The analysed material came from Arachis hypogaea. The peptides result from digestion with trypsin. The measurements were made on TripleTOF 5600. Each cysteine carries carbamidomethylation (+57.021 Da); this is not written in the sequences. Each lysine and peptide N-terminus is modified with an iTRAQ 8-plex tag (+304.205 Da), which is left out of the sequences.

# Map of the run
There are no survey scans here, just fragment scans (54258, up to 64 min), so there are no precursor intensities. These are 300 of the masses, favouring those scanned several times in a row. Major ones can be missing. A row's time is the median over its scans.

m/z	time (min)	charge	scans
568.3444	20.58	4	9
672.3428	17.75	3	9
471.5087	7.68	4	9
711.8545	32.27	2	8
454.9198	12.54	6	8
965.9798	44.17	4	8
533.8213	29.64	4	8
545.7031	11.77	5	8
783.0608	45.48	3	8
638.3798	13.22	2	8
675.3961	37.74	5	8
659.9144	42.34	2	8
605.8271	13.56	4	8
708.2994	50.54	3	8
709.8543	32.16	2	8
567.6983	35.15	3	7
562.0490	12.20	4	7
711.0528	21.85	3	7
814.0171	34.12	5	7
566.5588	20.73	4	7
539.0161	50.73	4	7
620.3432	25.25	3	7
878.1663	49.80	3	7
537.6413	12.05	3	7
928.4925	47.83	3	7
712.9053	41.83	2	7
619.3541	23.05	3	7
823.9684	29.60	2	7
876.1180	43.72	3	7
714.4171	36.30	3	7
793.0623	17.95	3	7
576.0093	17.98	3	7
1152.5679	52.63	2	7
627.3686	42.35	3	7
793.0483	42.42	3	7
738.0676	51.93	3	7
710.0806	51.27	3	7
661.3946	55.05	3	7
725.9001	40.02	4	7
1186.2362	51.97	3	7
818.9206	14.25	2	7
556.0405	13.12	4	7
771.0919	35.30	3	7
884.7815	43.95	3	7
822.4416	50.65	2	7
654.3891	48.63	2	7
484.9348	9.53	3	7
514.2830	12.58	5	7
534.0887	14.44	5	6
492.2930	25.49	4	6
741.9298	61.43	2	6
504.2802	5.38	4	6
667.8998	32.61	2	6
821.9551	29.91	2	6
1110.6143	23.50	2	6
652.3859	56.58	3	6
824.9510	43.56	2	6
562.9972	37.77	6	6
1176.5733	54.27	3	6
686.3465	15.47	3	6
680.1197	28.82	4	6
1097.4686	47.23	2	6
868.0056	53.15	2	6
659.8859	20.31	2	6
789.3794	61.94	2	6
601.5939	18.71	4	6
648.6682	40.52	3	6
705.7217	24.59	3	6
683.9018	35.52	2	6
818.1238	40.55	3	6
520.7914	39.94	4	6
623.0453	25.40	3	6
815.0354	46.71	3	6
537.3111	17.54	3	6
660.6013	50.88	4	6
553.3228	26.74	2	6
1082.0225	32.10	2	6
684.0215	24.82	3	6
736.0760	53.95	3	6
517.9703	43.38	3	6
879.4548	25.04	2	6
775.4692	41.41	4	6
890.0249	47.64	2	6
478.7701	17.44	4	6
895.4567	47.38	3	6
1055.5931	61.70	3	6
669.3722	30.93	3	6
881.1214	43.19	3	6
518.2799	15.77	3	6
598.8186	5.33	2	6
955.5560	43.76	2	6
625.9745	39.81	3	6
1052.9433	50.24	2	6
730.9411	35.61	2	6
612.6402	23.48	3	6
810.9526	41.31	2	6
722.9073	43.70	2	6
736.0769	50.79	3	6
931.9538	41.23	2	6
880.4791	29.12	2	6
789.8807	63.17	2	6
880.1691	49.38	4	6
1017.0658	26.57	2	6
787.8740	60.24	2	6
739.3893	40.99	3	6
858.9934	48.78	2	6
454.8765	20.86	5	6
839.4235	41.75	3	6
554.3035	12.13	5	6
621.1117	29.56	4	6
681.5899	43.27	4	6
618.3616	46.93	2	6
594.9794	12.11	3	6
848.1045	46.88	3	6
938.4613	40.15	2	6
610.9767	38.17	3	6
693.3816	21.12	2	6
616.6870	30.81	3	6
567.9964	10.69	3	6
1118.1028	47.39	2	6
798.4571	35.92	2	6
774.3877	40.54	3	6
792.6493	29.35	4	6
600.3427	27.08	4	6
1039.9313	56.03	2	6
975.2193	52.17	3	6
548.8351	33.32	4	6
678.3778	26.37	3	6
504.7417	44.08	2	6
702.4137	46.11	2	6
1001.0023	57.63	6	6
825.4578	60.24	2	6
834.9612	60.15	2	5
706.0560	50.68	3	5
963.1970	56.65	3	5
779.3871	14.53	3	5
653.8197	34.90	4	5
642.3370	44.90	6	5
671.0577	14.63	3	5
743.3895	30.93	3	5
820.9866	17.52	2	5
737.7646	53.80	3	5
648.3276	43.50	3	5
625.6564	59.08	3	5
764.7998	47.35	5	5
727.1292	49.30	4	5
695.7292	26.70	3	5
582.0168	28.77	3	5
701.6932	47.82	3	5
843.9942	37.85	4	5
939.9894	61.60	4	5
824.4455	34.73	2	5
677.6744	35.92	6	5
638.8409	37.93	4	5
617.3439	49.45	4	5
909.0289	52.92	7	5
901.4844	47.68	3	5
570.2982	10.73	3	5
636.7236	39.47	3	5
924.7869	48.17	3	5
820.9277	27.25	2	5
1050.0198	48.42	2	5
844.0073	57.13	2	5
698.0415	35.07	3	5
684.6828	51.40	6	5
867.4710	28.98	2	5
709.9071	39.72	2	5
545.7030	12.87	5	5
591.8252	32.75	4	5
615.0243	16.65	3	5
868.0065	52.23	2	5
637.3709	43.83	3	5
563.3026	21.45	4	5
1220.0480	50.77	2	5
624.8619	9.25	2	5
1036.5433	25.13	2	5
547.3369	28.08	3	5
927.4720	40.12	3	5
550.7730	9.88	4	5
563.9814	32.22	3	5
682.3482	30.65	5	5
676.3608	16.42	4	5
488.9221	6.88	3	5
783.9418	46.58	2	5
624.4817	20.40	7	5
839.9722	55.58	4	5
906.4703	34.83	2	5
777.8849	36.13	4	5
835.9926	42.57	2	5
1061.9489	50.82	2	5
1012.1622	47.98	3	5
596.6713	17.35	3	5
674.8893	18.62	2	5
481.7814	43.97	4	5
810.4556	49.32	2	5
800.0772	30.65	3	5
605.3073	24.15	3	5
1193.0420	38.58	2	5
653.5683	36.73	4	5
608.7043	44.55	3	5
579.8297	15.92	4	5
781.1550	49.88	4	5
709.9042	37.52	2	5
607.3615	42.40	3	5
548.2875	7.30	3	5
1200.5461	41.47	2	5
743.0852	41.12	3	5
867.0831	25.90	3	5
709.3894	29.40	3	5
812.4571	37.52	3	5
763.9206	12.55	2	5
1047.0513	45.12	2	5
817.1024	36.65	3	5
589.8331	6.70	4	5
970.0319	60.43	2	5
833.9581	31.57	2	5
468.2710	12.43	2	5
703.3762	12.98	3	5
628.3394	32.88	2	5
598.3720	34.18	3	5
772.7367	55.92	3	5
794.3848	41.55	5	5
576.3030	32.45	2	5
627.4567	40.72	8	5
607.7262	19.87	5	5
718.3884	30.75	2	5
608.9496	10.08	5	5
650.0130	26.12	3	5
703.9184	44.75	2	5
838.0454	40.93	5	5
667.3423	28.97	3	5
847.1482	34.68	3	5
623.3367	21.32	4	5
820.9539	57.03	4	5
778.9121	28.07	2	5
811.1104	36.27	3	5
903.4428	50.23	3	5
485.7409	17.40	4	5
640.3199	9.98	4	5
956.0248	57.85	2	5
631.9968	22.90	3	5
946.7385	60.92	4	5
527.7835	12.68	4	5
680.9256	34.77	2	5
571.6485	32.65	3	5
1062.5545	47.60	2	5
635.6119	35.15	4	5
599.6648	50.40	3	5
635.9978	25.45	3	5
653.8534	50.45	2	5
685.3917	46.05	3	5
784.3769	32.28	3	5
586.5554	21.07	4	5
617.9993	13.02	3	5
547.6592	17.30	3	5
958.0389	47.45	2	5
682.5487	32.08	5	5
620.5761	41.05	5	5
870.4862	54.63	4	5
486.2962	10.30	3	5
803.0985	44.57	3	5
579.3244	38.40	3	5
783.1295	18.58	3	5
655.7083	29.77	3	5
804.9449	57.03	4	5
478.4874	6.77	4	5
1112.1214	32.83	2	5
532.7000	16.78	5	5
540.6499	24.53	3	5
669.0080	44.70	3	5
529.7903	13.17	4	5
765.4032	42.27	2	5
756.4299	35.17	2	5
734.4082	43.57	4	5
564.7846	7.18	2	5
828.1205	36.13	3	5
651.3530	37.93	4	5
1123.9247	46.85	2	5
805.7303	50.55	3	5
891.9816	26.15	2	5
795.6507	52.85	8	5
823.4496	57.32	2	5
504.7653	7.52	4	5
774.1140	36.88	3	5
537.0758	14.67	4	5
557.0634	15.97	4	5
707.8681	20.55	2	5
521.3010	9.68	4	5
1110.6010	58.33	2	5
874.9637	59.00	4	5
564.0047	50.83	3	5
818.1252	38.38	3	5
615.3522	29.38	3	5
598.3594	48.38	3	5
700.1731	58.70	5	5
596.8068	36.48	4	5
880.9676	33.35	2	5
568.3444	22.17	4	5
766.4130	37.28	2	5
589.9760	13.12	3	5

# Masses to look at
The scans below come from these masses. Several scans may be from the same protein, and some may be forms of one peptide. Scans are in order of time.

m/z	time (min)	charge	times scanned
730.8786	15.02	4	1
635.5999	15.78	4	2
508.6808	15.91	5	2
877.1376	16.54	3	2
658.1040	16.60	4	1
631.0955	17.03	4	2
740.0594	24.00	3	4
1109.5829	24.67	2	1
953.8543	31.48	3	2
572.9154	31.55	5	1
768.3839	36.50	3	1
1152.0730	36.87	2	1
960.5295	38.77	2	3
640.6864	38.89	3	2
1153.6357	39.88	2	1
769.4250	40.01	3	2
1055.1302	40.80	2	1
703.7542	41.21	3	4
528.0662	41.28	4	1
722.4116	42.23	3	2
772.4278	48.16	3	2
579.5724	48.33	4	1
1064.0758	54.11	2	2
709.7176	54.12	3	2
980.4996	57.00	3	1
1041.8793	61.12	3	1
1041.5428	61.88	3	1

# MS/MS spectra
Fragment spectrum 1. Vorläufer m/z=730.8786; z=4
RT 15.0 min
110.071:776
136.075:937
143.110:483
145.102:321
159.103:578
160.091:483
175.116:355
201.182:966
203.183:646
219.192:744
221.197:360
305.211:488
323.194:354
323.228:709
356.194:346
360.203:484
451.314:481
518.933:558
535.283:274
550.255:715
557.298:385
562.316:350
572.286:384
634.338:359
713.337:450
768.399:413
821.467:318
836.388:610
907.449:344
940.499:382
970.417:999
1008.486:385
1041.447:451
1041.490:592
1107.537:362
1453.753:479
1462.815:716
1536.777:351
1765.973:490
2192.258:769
Sequences that fit:
#1 YKN(deam)EGHDTIVLAGAEYGSGSSR (confidence 0.65)
#2 YKNEGHDTIVLAGAEYGSGSSR via the M+1 peak (confidence 0.10)
#3 another sequence or form (confidence 0.25)
Protein: a variant or close relative of Aconitate hydratase (Ahy_A03g015651, A0A445E1C3), if the peptide is right
Marked peaks under the best match:
175.116 y1
550.255 y6
970.417 y10
1041.447 y11
1453.753 b7
518.933 b8^3
940.499 b11^2
1536.777 b8-H2O
110.071 immonium H
136.075 immonium Y
305.211 intact tag

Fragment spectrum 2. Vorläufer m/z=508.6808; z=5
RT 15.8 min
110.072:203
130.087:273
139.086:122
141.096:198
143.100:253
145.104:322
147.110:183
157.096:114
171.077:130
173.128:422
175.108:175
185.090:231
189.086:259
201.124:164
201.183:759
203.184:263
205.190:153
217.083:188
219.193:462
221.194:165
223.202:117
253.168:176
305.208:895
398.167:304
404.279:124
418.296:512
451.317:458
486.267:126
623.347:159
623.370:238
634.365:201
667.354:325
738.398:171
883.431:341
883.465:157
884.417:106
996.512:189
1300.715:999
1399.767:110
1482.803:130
Sequences that fit:
#1 ISEIRPGQDVTVTTDN(deam)GK (confidence 0.80)
#2 another sequence or form (confidence 0.20)
Protein: Aconitate hydratase (Ahy_A03g015651, A0A445E1C3), if the peptide is right
Marked peaks:
451.317 y1
623.370 y3
738.398 y4
418.296 b1
634.365 b3
1300.715 b9
1399.767 b10
1482.803 b11-H2O
398.167 int. PGQD
486.267 int. SEIR

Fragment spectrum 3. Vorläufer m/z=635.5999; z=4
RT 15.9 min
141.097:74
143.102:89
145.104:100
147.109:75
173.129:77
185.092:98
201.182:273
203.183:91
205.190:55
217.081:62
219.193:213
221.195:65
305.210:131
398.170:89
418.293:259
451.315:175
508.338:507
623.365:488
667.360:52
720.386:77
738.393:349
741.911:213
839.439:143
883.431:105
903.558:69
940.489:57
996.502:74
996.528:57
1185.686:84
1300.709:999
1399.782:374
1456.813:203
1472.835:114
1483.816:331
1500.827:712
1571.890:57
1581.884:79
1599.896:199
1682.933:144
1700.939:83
Sequences that fit:
#1 ISEIRPGQDVTVTTDN(deam)GK (confidence 0.99)
Protein: Aconitate hydratase (Ahy_A03g015651, A0A445E1C3)
Marked peaks:
451.315 y1
508.338 y2
623.365 y3
738.393 y4
839.439 y5
940.489 y6
418.293 b1
903.558 b5
1185.686 b8
1300.709 b9
1399.782 b10
1500.827 b11
1599.896 b12
1700.939 b13
720.386 y4-H2O
1483.816 b11-NH3
741.911 b11-H2O^2
1581.884 b12-H2O
1682.933 b13-H2O
1472.835 a11
217.081 int. SE
305.210 intact tag

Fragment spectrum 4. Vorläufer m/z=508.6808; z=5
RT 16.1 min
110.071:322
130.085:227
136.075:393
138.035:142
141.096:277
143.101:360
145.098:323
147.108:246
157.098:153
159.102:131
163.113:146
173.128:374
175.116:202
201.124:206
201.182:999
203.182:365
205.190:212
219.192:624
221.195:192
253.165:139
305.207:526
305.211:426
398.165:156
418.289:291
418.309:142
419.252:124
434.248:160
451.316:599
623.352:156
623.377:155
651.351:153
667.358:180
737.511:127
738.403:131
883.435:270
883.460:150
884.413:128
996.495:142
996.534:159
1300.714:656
Sequences that fit:
#1 ISEIRPGQDVTVTTDN(deam)GK (confidence 0.30)
#2 another sequence or form (confidence 0.70)
Protein: Aconitate hydratase (Ahy_A03g015651, A0A445E1C3), if the peptide is right
Marked peaks:
451.316 y1
623.377 y3
738.403 y4
418.289 b1
1300.714 b9
305.211 intact tag

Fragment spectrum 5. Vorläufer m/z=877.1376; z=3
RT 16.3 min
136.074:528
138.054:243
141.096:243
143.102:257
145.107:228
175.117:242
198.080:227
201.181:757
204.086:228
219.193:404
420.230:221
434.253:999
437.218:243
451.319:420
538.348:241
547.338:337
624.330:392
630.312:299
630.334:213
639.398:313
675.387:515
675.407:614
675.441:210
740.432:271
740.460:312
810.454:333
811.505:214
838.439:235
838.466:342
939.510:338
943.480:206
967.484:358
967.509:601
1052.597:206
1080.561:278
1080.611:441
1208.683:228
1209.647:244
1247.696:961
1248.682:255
Sequences that fit:
#1 EIQYELQSSPPNQATTSK (confidence 0.99)
Protein: Mitochondrial glycoprotein (Ahy_B09g094646, A0A444XBW0)
Marked peaks:
451.319 y1
538.348 y2
639.398 y3
740.432 y4
1247.696 y9
434.253 b1
547.338 b2
675.407 b3
838.466 b4
967.509 b5
939.510 a5
437.218 int. PPNQ
136.074 immonium Y

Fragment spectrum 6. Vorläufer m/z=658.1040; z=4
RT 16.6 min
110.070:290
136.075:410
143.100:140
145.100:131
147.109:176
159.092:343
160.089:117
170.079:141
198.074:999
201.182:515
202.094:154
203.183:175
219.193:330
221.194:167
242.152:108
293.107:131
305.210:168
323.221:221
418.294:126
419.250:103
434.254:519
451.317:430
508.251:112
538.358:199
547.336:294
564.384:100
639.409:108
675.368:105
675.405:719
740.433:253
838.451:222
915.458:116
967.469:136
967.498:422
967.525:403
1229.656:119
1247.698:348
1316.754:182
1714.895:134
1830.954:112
The same neutral mass as scan 5, at another charge and at about the same time. The peaks in common include scan 5's b3, b4, b5, y1, y2, y3, y4 and y9.
Sequences that fit:
#1 EIQYELQSSPPNQATTSK (confidence 0.99)
Protein: Mitochondrial glycoprotein (Ahy_B09g094646, A0A444XBW0)
Marked peaks:
451.317 y1
538.358 y2
639.409 y3
740.433 y4
1247.698 y9
434.254 b1
547.336 b2
675.405 b3
838.451 b4
967.498 b5
1229.656 y9-H2O
508.251 int. PPNQA
136.075 immonium Y
305.210 intact tag

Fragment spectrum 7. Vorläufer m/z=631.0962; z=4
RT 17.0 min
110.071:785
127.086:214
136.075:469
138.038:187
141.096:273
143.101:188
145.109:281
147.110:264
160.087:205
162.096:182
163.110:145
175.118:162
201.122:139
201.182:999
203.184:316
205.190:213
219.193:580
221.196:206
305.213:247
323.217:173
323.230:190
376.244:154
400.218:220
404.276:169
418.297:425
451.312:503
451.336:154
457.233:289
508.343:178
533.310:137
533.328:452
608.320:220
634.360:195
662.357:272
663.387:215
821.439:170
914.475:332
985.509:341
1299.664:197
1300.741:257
Sequences that fit:
#1 ISEIRPGQDVTVTTDN(-nh3)GK (confidence 0.35)
#2 another sequence or form (confidence 0.65)
Protein: Aconitate hydratase (Ahy_A03g015651, A0A445E1C3), if the peptide is right
Marked peaks:
451.312 y1
508.343 y2
821.439 y5
418.297 b1
634.360 b3
1300.741 b9
305.213 intact tag

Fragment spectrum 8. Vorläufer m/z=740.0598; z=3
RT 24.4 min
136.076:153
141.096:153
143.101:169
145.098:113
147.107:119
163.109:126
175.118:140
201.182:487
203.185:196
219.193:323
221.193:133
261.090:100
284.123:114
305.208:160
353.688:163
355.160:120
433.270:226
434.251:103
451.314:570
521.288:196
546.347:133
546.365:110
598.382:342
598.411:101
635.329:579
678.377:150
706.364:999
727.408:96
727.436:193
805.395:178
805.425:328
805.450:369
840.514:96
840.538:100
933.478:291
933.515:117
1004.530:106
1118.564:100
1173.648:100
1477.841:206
Sequences that fit:
#1 SENAVQANMELEFK (confidence 0.99)
Protein: a variant or close relative of Aconitate hydratase (Ahy_A03g015651, A0A445E1C3)
Marked peaks:
451.314 y1
598.382 y2
727.436 y3
840.514 y4
521.288 b2
635.329 b3
706.364 b4
805.425 b5
933.478 b6
1004.530 b7
1118.564 b8
261.090 int. ME

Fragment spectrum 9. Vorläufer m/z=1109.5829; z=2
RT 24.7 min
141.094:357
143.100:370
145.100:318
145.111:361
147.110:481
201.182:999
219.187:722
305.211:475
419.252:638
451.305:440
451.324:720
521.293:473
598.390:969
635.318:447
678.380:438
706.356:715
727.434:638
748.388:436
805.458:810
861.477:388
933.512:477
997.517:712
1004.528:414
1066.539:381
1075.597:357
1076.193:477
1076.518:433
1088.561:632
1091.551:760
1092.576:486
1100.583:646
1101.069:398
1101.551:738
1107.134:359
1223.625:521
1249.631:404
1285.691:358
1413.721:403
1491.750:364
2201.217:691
The same neutral mass as scan 8, at another charge and at about the same time. The peaks in common include that scan's b2, b3, b4, b7, y1, y2 and y3.
Sequences that fit:
#1 SENAVQANMELEFK (confidence 0.99)
Protein: a variant or close relative of Aconitate hydratase (Ahy_A03g015651, A0A445E1C3)
Marked peaks:
451.324 y1
598.390 y2
727.434 y3
1100.583 y6
1285.691 y8
1413.721 y9
521.293 b2
635.318 b3
706.356 b4
933.512 b6
1004.528 b7
1249.631 b9
1491.750 b11
748.388 y10-NH3^2
1101.551 b8-NH3
678.380 a4
1101.069 precursor-NH3^2

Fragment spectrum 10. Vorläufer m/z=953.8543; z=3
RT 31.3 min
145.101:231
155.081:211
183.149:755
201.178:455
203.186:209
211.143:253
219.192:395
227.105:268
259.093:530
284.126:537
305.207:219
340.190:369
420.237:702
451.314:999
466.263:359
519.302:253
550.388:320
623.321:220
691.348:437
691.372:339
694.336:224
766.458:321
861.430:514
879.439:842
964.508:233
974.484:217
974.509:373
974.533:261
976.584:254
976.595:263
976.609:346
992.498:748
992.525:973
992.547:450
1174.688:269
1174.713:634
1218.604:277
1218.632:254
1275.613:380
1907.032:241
Sequences that fit:
#1 DVGDTSLPEGPIEAPTPLSEVK (confidence 0.99)
Protein: Glycylpeptide N-tetradecanoyltransferase (Ahy_A09g046049, A0A445BNR8)
Marked peaks:
451.314 y1
550.388 y2
766.458 y4
976.595 y6
1174.688 y8
420.237 b1
519.302 b2
691.348 b4
879.439 b6
992.525 b7
1218.604 b9
1275.613 b10
861.430 b6-H2O
974.509 b7-H2O
155.081 int. GP
183.149 int. LP-CO
211.143 int. LP

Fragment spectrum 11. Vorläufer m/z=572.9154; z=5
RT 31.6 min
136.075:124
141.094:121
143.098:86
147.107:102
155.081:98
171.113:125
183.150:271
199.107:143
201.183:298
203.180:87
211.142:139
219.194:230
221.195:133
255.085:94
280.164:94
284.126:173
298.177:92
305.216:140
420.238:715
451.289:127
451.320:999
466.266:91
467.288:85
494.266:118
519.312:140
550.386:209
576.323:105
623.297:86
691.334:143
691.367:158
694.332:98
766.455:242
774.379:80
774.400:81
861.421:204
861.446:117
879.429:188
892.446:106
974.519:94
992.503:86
Sequences that fit:
#1 DVGDTSLPEGPIEAPTPLSEVK via the M+1 peak (confidence 0.90)
Protein: Glycylpeptide N-tetradecanoyltransferase (Ahy_A09g046049, A0A445BNR8)
Marked peaks:
451.320 y1
550.386 y2
766.455 y4
420.238 b1
519.312 b2
576.323 b3
691.367 b4
879.429 b6
992.503 b7
774.400 b5-H2O
861.421 b6-H2O
974.519 b7-H2O
155.081 int. GP
171.113 int. PT-CO
183.150 int. LP-CO
199.107 int. PT
211.142 int. LP
280.164 int. SLP-H2O
298.177 int. SLP
623.297 int. PEGPIE

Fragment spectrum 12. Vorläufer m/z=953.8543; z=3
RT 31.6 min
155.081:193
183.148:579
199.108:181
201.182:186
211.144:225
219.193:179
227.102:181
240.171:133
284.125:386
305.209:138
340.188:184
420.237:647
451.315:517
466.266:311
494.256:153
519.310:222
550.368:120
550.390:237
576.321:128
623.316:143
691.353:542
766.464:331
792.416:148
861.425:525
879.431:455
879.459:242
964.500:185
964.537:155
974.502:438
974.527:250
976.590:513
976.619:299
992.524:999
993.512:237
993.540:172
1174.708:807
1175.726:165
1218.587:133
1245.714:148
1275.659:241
Same precursor as scan 10 and at about the same time. Shared peaks include scan 10's b4, b6, b7, y1, y2, y4, y6 and y8.
Sequences that fit:
#1 DVGDTSLPEGPIEAPTPLSEVK (confidence 0.99)
Protein: Glycylpeptide N-tetradecanoyltransferase (Ahy_A09g046049, A0A445BNR8)
Marked peaks:
451.315 y1
550.390 y2
766.464 y4
976.590 y6
1174.708 y8
1245.714 y9
420.237 b1
519.310 b2
576.321 b3
691.353 b4
792.416 b5
879.431 b6
992.524 b7
1275.659 b10
861.425 b6-H2O
974.502 b7-H2O
155.081 int. GP
183.148 int. LP-CO
199.108 int. PT
211.144 int. LP
227.102 int. PE
284.125 int. PEG
340.188 int. LPE

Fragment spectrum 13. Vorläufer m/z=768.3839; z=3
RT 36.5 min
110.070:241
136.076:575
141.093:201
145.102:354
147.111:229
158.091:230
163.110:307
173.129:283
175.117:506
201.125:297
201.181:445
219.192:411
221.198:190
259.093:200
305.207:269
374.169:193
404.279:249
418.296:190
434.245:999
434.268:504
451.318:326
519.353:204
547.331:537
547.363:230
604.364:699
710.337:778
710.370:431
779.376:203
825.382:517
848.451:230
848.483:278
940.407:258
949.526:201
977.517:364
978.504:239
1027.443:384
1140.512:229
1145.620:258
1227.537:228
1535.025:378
Sequences that fit:
#1 EIGPFEVSLSDN(deam)GSYVER (confidence 0.98)
Protein: Trafficking protein particle complex subunit (Ahy_A03g011599, A0A445DR71)
Marked peaks:
175.117 y1
710.337 y6
825.382 y7
940.407 y8
1027.443 y9
1140.512 y10
1227.537 y11
547.331 b2
604.364 b3
848.483 b5
977.517 b6
158.091 y1-NH3
1145.620 b8-H2O
519.353 a2
949.526 a6
374.169 int. PFE
136.076 immonium Y

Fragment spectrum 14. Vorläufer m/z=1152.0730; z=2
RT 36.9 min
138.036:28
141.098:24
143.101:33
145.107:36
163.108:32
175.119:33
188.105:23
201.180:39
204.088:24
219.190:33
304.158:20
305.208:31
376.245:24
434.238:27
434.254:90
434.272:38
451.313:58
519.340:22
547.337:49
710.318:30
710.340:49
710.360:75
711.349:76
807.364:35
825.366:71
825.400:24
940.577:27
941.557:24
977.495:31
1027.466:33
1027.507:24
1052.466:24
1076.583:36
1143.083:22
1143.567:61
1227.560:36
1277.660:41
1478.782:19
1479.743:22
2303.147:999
The same neutral mass as scan 13, in a different charge state and at about the same time. Shared peaks include scan 13's b2, y1, y6, y7 and y11.
Sequences that fit:
#1 EIGPFEVSLSDN(deam)GSYVER (confidence 0.90)
Protein: Trafficking protein particle complex subunit (Ahy_A03g011599, A0A445DR71)
Marked peaks:
175.119 y1
304.158 y2
710.340 y6
825.366 y7
1227.560 y11
434.254 b1
547.337 b2
1076.583 b7
1478.782 b11
807.364 y7-H2O
519.340 a2
1143.083 precursor-H2O^2
1143.567 precursor-NH3^2

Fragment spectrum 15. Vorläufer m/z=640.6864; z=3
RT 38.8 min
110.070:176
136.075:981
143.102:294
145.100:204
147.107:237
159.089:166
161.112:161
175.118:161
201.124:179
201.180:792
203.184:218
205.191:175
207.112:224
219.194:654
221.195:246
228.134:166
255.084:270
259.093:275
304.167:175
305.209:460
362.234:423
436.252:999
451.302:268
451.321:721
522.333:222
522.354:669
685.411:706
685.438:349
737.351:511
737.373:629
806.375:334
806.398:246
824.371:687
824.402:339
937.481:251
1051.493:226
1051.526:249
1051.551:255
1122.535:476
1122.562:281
Sequences that fit:
#1 MWDSLNAIYAK (confidence 0.99)
Protein: ATP-dependent Clp protease proteolytic subunit (Ahy_A03g016283, A0A445E2R1)
Marked peaks:
451.321 y1
522.354 y2
685.411 y3
436.252 b1
737.351 b3
824.402 b4
937.481 b5
1051.526 b6
1122.562 b7
806.375 b4-H2O
201.124 int. SL
228.134 int. LN
136.075 immonium Y
159.089 immonium W

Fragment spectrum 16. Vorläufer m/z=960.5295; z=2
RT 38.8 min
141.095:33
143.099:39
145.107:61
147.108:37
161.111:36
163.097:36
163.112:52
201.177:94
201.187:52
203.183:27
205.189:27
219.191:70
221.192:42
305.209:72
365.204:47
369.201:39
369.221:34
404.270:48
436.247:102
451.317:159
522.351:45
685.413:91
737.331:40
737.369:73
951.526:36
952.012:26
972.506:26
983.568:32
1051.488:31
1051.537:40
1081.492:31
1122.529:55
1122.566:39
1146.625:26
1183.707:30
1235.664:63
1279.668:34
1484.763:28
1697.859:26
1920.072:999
Same neutral mass as scan 15, in a different charge state and at about the same time. Shared peaks include that scan's b1, b6, b7, y1, y2 and y3.
Sequences that fit:
#1 MWDSLNAIYAK (confidence 0.99)
Protein: ATP-dependent Clp protease proteolytic subunit (Ahy_A03g016283, A0A445E2R1)
Marked peaks:
451.317 y1
522.351 y2
685.413 y3
983.568 y6
1183.707 y8
436.247 b1
737.369 b3
1051.537 b6
1122.566 b7
1235.664 b8
951.526 precursor-H2O^2
952.012 precursor-NH3^2

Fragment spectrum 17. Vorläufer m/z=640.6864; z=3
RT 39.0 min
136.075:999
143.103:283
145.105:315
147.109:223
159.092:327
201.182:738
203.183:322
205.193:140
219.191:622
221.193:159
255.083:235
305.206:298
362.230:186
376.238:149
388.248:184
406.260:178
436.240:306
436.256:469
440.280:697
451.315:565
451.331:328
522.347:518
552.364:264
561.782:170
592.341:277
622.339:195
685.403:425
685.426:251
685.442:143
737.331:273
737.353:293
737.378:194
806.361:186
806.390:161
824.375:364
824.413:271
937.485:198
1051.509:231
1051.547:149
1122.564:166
The same precursor as scan 15 and at about the same time. Shared peaks include scan 15's b1, b3, b5, b6, b7, y1, y2 and y3.
Sequences that fit:
#1 MWDSLNAIYAK (confidence 0.99)
Protein: ATP-dependent Clp protease proteolytic subunit (Ahy_A03g016283, A0A445E2R1)
Marked peaks:
451.315 y1
522.347 y2
685.426 y3
436.256 b1
622.339 b2
737.353 b3
937.485 b5
1051.509 b6
1122.564 b7
806.390 b4-H2O
136.075 immonium Y
159.092 immonium W

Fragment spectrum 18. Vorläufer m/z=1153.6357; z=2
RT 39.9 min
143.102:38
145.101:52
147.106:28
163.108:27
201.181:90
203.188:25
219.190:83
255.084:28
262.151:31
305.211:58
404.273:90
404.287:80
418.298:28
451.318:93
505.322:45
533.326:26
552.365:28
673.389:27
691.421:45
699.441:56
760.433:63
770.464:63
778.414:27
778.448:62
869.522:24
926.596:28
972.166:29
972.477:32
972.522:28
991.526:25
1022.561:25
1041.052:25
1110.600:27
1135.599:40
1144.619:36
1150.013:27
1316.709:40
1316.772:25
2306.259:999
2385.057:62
Sequences that fit:
#1 VTWSPDGSFVGVAFTK (confidence 0.99)
Protein: CTLH domain-containing protein (Ahy_B06g080976, A0A444YJL3)
Marked peaks:
451.318 y1
552.365 y2
699.441 y3
770.464 y4
1316.772 y10
404.287 b1
505.322 b2
691.421 b3
778.448 b4
673.389 b3-H2O
760.433 b4-H2O
972.522 b6-H2O
1144.619 precursor-H2O^2

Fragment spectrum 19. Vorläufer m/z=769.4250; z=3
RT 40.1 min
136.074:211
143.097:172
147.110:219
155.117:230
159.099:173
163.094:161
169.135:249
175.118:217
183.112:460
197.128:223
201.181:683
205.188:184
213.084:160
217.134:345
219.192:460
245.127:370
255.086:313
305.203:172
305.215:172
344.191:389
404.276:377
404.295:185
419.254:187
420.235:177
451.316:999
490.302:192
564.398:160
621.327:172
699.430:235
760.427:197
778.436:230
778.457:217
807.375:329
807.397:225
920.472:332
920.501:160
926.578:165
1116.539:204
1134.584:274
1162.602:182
Same neutral mass as scan 18, at another charge and at about the same time. Shared peaks include that scan's b1, b4, y1 and y3.
Sequences that fit:
#1 VTWSPDGSFVGVAFTK (confidence 0.90)
Protein: CTLH domain-containing protein (Ahy_B06g080976, A0A444YJL3)
Marked peaks:
451.316 y1
699.430 y3
926.578 y6
404.276 b1
778.436 b4
1134.584 b8
760.427 b4-H2O
Apparently also in the isolation window: NAMEGLLEPVEEQIK, 3+, precursor 770.09. Ions: y2 564.398, b3 621.327, b5 807.397, b6 920.472, b8 1162.602

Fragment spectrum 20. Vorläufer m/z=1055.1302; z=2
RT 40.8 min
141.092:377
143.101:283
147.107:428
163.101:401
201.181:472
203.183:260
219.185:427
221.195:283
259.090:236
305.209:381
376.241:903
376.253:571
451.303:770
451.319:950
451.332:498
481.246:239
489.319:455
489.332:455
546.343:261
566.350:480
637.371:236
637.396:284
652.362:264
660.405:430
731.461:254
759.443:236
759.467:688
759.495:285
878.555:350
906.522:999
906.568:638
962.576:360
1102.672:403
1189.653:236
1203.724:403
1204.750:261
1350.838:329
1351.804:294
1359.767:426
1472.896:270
Sequences that fit:
#1 ALGGGVFPVSAVLADK (confidence 0.99)
Protein: Ornithine aminotransferase (Ahy_A03g010236, A0A445DM37)
Marked peaks:
451.319 y1
566.350 y2
637.371 y3
1203.724 y9
376.253 b1
489.332 b2
660.405 b5
759.467 b6
906.522 b7
1102.672 b9
1359.767 b12
1472.896 b13

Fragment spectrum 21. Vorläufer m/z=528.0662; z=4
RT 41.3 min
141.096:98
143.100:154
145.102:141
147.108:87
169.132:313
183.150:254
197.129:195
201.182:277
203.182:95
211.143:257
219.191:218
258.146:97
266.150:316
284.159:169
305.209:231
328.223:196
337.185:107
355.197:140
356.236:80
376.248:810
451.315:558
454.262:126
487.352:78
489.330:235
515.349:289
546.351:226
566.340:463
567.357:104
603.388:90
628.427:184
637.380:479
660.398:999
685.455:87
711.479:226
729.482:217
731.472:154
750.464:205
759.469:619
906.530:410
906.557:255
The same neutral mass as scan 20, in a different charge state and at about the same time. Shared peaks include that scan's b1, b2, b5, b6, b7, y1, y2 and y3.
Sequences that fit:
#1 ALGGGVFPVSAVLADK (confidence 0.99)
Protein: Ornithine aminotransferase (Ahy_A03g010236, A0A445DM37)
Marked peaks:
451.315 y1
566.340 y2
637.380 y3
750.464 y4
376.248 b1
489.330 b2
546.351 b3
660.398 b5
759.469 b6
906.530 b7
731.472 a6
169.132 int. PV-CO
197.129 int. PV
258.146 int. VSA
266.150 int. PVS-H2O
284.159 int. PVS
355.197 int. PVSA
454.262 int. PVSAV
305.209 intact tag

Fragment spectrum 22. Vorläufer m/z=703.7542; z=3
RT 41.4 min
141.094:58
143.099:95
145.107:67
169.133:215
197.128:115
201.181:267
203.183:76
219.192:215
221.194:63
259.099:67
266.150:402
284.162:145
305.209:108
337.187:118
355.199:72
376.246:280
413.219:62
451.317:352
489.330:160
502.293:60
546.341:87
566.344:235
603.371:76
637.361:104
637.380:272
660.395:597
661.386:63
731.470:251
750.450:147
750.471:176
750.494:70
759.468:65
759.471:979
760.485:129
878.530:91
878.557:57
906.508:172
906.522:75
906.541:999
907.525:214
The same neutral mass as scan 20, at another charge. Shared peaks include scan 20's b1, b2, b5, b6, b7, y1, y2 and y3.
Sequences that fit:
#1 ALGGGVFPVSAVLADK (confidence 0.99)
Protein: Ornithine aminotransferase (Ahy_A03g010236, A0A445DM37)
Marked peaks:
451.317 y1
566.344 y2
637.380 y3
750.471 y4
376.246 b1
489.330 b2
603.371 b4
660.395 b5
759.468 b6
906.541 b7
731.470 a6
169.133 int. PV-CO
197.128 int. PV
266.150 int. PVS-H2O
284.162 int. PVS
355.199 int. PVSA
305.209 intact tag

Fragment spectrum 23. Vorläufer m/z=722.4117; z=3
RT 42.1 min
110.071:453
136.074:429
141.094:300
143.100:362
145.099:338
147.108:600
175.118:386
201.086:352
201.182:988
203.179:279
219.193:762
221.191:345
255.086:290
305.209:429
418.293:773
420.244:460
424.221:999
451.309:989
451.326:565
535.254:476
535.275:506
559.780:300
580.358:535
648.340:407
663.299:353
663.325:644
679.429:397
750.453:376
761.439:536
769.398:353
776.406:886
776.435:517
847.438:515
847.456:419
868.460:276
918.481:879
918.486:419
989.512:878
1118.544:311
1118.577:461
Sequences that fit:
#1 N(deam)DAGLAAAELALAVEK (confidence 0.99)
Protein: Ureidoglycolate hydrolase (Ahy_B09g097930, A0A444XQR9)
Marked peaks:
451.326 y1
580.358 y2
679.429 y3
750.453 y4
420.244 b1
535.275 b2
663.325 b4
776.406 b5
847.438 b6
918.481 b7
989.512 b8
1118.577 b9

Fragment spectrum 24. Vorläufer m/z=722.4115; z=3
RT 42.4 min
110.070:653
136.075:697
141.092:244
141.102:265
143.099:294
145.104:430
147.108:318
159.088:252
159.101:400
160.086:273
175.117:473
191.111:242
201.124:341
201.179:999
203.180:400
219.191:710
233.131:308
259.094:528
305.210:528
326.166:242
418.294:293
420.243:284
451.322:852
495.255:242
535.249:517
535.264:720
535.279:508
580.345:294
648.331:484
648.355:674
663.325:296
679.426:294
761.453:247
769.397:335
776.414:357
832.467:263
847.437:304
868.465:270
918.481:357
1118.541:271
The same precursor as scan 23 and at about the same time. Shared peaks include that scan's b1, b2, b4, b5, b6, b7, y1 and y3.
Sequences that fit:
#1 N(deam)DAGLAAAELALAVEK (confidence 0.99)
Protein: Ureidoglycolate hydrolase (Ahy_B09g097930, A0A444XQR9)
Marked peaks:
451.322 y1
679.426 y3
420.243 b1
535.264 b2
663.325 b4
776.414 b5
847.437 b6
918.481 b7
1118.541 b9
580.345 y8-NH3^2
305.210 intact tag

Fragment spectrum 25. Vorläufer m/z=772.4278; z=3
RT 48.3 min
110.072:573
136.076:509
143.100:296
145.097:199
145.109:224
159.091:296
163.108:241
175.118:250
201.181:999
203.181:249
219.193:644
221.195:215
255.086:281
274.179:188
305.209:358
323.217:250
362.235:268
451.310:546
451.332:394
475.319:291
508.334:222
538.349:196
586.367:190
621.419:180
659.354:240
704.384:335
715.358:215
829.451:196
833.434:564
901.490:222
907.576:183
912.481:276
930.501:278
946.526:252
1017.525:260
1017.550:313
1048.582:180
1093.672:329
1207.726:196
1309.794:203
Sequences that fit:
#1 GINDELAVFLHGYMK (confidence 0.99)
Protein: Mitochondrial glycoprotein (Ahy_B09g094646, A0A444XBW0)
Marked peaks:
451.310 y1
362.235 b1
475.319 b2
704.384 b4
833.434 b5
946.526 b6
1017.550 b7
912.481 y13-NH3^2
110.072 immonium H
136.076 immonium Y

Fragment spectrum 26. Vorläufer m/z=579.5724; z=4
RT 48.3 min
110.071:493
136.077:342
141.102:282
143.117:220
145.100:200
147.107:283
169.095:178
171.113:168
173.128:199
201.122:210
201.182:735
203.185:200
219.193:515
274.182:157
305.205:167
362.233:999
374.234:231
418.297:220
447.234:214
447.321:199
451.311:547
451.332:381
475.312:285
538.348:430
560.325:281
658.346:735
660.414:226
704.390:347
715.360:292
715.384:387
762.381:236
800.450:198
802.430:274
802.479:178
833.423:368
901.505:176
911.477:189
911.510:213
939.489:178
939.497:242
Same neutral mass as scan 25, at another charge and at about the same time. Shared peaks include scan 25's b1, b2, b4, b5 and y1.
Sequences that fit:
#1 GINDELAVFLHGYMK (confidence 0.99)
Protein: Mitochondrial glycoprotein (Ahy_B09g094646, A0A444XBW0)
Marked peaks:
451.311 y1
802.430 y4
939.497 y5
362.233 b1
475.312 b2
704.390 b4
833.423 b5
447.321 a2
110.071 immonium H
136.077 immonium Y

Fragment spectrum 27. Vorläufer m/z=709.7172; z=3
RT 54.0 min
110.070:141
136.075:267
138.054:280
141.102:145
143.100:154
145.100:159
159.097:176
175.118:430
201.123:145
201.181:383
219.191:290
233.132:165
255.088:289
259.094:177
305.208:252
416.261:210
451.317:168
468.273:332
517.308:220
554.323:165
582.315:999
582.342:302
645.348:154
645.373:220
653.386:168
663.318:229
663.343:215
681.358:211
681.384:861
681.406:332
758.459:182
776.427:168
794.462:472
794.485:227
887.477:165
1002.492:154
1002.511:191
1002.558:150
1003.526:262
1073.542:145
Sequences that fit:
#1 YNVLM(ox)IADEIQTGLAR (confidence 0.99)
Protein: Ornithine aminotransferase (Ahy_A03g010236, A0A445DM37)
Marked peaks:
175.118 y1
416.261 y4
517.308 y5
645.373 y6
758.459 y7
887.477 y8
1002.511 y9
1073.542 y10
468.273 b1
582.315 b2
681.384 b3
794.462 b4
554.323 a2
653.386 a3
136.075 immonium Y
305.208 intact tag

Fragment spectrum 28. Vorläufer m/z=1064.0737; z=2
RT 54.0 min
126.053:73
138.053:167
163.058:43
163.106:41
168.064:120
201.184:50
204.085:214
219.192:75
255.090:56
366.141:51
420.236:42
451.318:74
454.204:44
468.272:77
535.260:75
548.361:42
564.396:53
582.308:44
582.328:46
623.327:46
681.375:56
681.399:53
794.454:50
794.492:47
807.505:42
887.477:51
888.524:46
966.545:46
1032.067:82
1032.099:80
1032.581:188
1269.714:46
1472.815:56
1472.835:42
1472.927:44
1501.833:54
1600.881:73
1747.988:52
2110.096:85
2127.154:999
Same neutral mass as scan 27, at another charge and at about the same time. Recurring here: scan 27's b1, b2, b3 and y8.
Sequences that fit:
#1 YNVLM(ox)IADEIQTGLAR (confidence 0.90)
Protein: Ornithine aminotransferase (Ahy_A03g010236, A0A445DM37)
Marked peaks:
887.477 y8
468.272 b1
582.328 b2
681.399 b3
2127.154 precursor

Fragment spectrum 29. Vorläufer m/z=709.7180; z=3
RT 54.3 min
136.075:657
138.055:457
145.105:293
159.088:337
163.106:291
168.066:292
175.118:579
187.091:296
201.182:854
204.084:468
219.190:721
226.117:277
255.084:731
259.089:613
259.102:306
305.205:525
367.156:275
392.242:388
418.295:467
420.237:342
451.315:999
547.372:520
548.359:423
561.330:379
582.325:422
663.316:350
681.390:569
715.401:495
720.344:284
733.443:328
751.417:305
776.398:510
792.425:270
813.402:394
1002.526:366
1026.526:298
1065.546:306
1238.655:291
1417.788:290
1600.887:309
Same precursor as scan 27 and at about the same time. Shared peaks include that scan's b2, b3, y1 and y9.
Sequences that fit:
#1 YNVLM(ox)IADEIQTGLAR (confidence 0.90)
Protein: Ornithine aminotransferase (Ahy_A03g010236, A0A445DM37)
Marked peaks:
175.118 y1
1002.526 y9
582.325 b2
681.390 b3
136.075 immonium Y

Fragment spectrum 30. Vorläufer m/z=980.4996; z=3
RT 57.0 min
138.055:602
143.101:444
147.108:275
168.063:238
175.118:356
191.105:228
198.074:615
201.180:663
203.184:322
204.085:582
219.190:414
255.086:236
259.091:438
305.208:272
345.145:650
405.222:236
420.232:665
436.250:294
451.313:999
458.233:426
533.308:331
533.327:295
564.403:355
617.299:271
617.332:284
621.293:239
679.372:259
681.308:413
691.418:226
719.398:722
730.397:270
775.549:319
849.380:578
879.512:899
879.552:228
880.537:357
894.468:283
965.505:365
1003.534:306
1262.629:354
Sequences that fit:
#1 DIWPSTEEIAQAVQSSVLPDM(ox)FR (confidence 0.90)
Protein: Aconitate hydratase (Ahy_A03g015651, A0A445E1C3)
Marked peaks:
175.118 y1
681.308 y5
420.232 b1
533.327 b2
719.398 b3
1262.629 b8
405.222 y3-CH4SO
691.418 a3

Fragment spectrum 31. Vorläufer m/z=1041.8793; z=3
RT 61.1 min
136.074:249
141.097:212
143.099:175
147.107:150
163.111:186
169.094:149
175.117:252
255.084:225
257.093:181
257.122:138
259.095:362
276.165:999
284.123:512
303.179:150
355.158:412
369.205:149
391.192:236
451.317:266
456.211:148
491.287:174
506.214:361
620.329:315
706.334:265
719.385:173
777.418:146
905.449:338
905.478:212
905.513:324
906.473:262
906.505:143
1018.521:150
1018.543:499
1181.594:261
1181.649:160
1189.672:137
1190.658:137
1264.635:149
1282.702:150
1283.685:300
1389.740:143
Sequences that fit:
#1 WEVGELYTPADAVAQGLISLSLN(deam)DTR (confidence 0.90)
Protein: DUF1350 domain-containing protein (Ahy_A06g030629, A0A445CX02)
Marked peaks:
175.117 y1
276.165 y2
391.192 y3
506.214 y4
706.334 y6
491.287 b1
620.329 b2
719.385 b3
905.478 b5
1018.543 b6
1181.594 b7
1264.635 b8-H2O
257.122 int. AQG
284.123 int. PAD
355.158 int. PADA
136.074 immonium Y

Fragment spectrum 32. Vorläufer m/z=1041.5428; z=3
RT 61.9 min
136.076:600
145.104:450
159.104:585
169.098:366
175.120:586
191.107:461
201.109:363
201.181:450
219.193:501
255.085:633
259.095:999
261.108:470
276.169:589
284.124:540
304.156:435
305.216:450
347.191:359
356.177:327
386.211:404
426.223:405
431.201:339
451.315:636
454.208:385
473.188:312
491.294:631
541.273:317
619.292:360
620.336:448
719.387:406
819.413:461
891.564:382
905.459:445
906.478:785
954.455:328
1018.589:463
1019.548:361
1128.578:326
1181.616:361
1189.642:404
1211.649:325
Against scan 31, the neutral mass is about 1.01 Da lighter. Recurring here: that scan's b1, b2, b7, y1 and y2.
Sequences that fit:
#1 WEVGELYTPADAVAQGLISLSLNDTR (confidence 0.60)
#2 another sequence or form (confidence 0.40)
Protein: DUF1350 domain-containing protein (Ahy_A06g030629, A0A445CX02), if the peptide is right
Marked peaks:
175.120 y1
276.169 y2
491.294 b1
620.336 b2
1181.616 b7
136.076 immonium Y
305.216 intact tag

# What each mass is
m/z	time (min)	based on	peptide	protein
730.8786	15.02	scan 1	YKN(deam)EGHDTIVLAGAEYGSGSSR (uncertain)	a variant or close relative of Aconitate hydratase (A0A445E1C3), if the peptide is right
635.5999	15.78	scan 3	ISEIRPGQDVTVTTDN(deam)GK	Aconitate hydratase (A0A445E1C3)
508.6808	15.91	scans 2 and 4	ISEIRPGQDVTVTTDN(deam)GK (uncertain)	Aconitate hydratase (A0A445E1C3), if the peptide is right
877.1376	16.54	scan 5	EIQYELQSSPPNQATTSK	Mitochondrial glycoprotein (A0A444XBW0)
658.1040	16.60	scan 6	EIQYELQSSPPNQATTSK	Mitochondrial glycoprotein (A0A444XBW0)
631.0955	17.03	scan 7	ISEIRPGQDVTVTTDN(-nh3)GK (only a guess)	Aconitate hydratase (A0A445E1C3), if the peptide is right
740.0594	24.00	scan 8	SENAVQANMELEFK	a variant or close relative of Aconitate hydratase (A0A445E1C3)
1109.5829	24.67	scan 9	SENAVQANMELEFK	a variant or close relative of Aconitate hydratase (A0A445E1C3)
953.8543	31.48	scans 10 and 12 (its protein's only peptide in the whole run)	DVGDTSLPEGPIEAPTPLSEVK	Glycylpeptide N-tetradecanoyltransferase (A0A445BNR8) (rests on one peptide)
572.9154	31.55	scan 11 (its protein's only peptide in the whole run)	DVGDTSLPEGPIEAPTPLSEVK via the M+1 peak	Glycylpeptide N-tetradecanoyltransferase (A0A445BNR8) (rests on one peptide)
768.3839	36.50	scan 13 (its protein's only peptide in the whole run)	EIGPFEVSLSDN(deam)GSYVER	Trafficking protein particle complex subunit (A0A445DR71) (rests on one peptide)
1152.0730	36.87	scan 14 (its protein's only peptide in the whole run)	EIGPFEVSLSDN(deam)GSYVER	Trafficking protein particle complex subunit (A0A445DR71) (rests on one peptide)
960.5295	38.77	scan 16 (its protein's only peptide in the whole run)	MWDSLNAIYAK	ATP-dependent Clp protease proteolytic subunit (A0A445E2R1) (rests on one peptide)
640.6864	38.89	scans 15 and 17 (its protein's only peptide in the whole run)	MWDSLNAIYAK	ATP-dependent Clp protease proteolytic subunit (A0A445E2R1) (rests on one peptide)
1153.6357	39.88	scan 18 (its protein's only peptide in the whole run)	VTWSPDGSFVGVAFTK	CTLH domain-containing protein (A0A444YJL3) (rests on one peptide)
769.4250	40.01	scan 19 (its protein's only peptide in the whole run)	VTWSPDGSFVGVAFTK	CTLH domain-containing protein (A0A444YJL3) (rests on one peptide)
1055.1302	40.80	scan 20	ALGGGVFPVSAVLADK	Ornithine aminotransferase (A0A445DM37)
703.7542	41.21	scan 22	ALGGGVFPVSAVLADK	Ornithine aminotransferase (A0A445DM37)
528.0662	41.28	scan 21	ALGGGVFPVSAVLADK	Ornithine aminotransferase (A0A445DM37)
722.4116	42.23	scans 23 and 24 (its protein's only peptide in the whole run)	N(deam)DAGLAAAELALAVEK	Ureidoglycolate hydrolase (A0A444XQR9) (rests on one peptide)
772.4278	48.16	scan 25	GINDELAVFLHGYMK	Mitochondrial glycoprotein (A0A444XBW0)
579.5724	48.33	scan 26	GINDELAVFLHGYMK	Mitochondrial glycoprotein (A0A444XBW0)
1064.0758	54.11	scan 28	YNVLM(ox)IADEIQTGLAR	Ornithine aminotransferase (A0A445DM37)
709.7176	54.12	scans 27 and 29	YNVLM(ox)IADEIQTGLAR	Ornithine aminotransferase (A0A445DM37)
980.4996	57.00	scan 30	DIWPSTEEIAQAVQSSVLPDM(ox)FR	Aconitate hydratase (A0A445E1C3)
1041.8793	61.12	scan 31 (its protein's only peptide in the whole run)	WEVGELYTPADAVAQGLISLSLN(deam)DTR	DUF1350 domain-containing protein (A0A445CX02) (rests on one peptide)
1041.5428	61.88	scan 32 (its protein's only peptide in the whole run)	WEVGELYTPADAVAQGLISLSLNDTR (uncertain)	DUF1350 domain-containing protein (A0A445CX02), if the peptide is right (rests on one peptide)

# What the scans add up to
- Scans 3, 8, 9 and 30: 3 peptides of Aconitate hydratase (Ahy_A03g015651, A0A445E1C3) or of its close relatives. Scans 1, 2, 4 and 7 may belong here too.
- Scans 5, 6, 25 and 26: 2 peptides of Mitochondrial glycoprotein (Ahy_B09g094646, A0A444XBW0). These scans cover residues 271-288 and 411-425 of its 446 residues.
- Scans 20, 21, 22, 27, 28 and 29: 2 peptides of Ornithine aminotransferase (Ahy_A03g010236, A0A445DM37). These scans cover residues 252-267 and 289-304 of its 472 residues.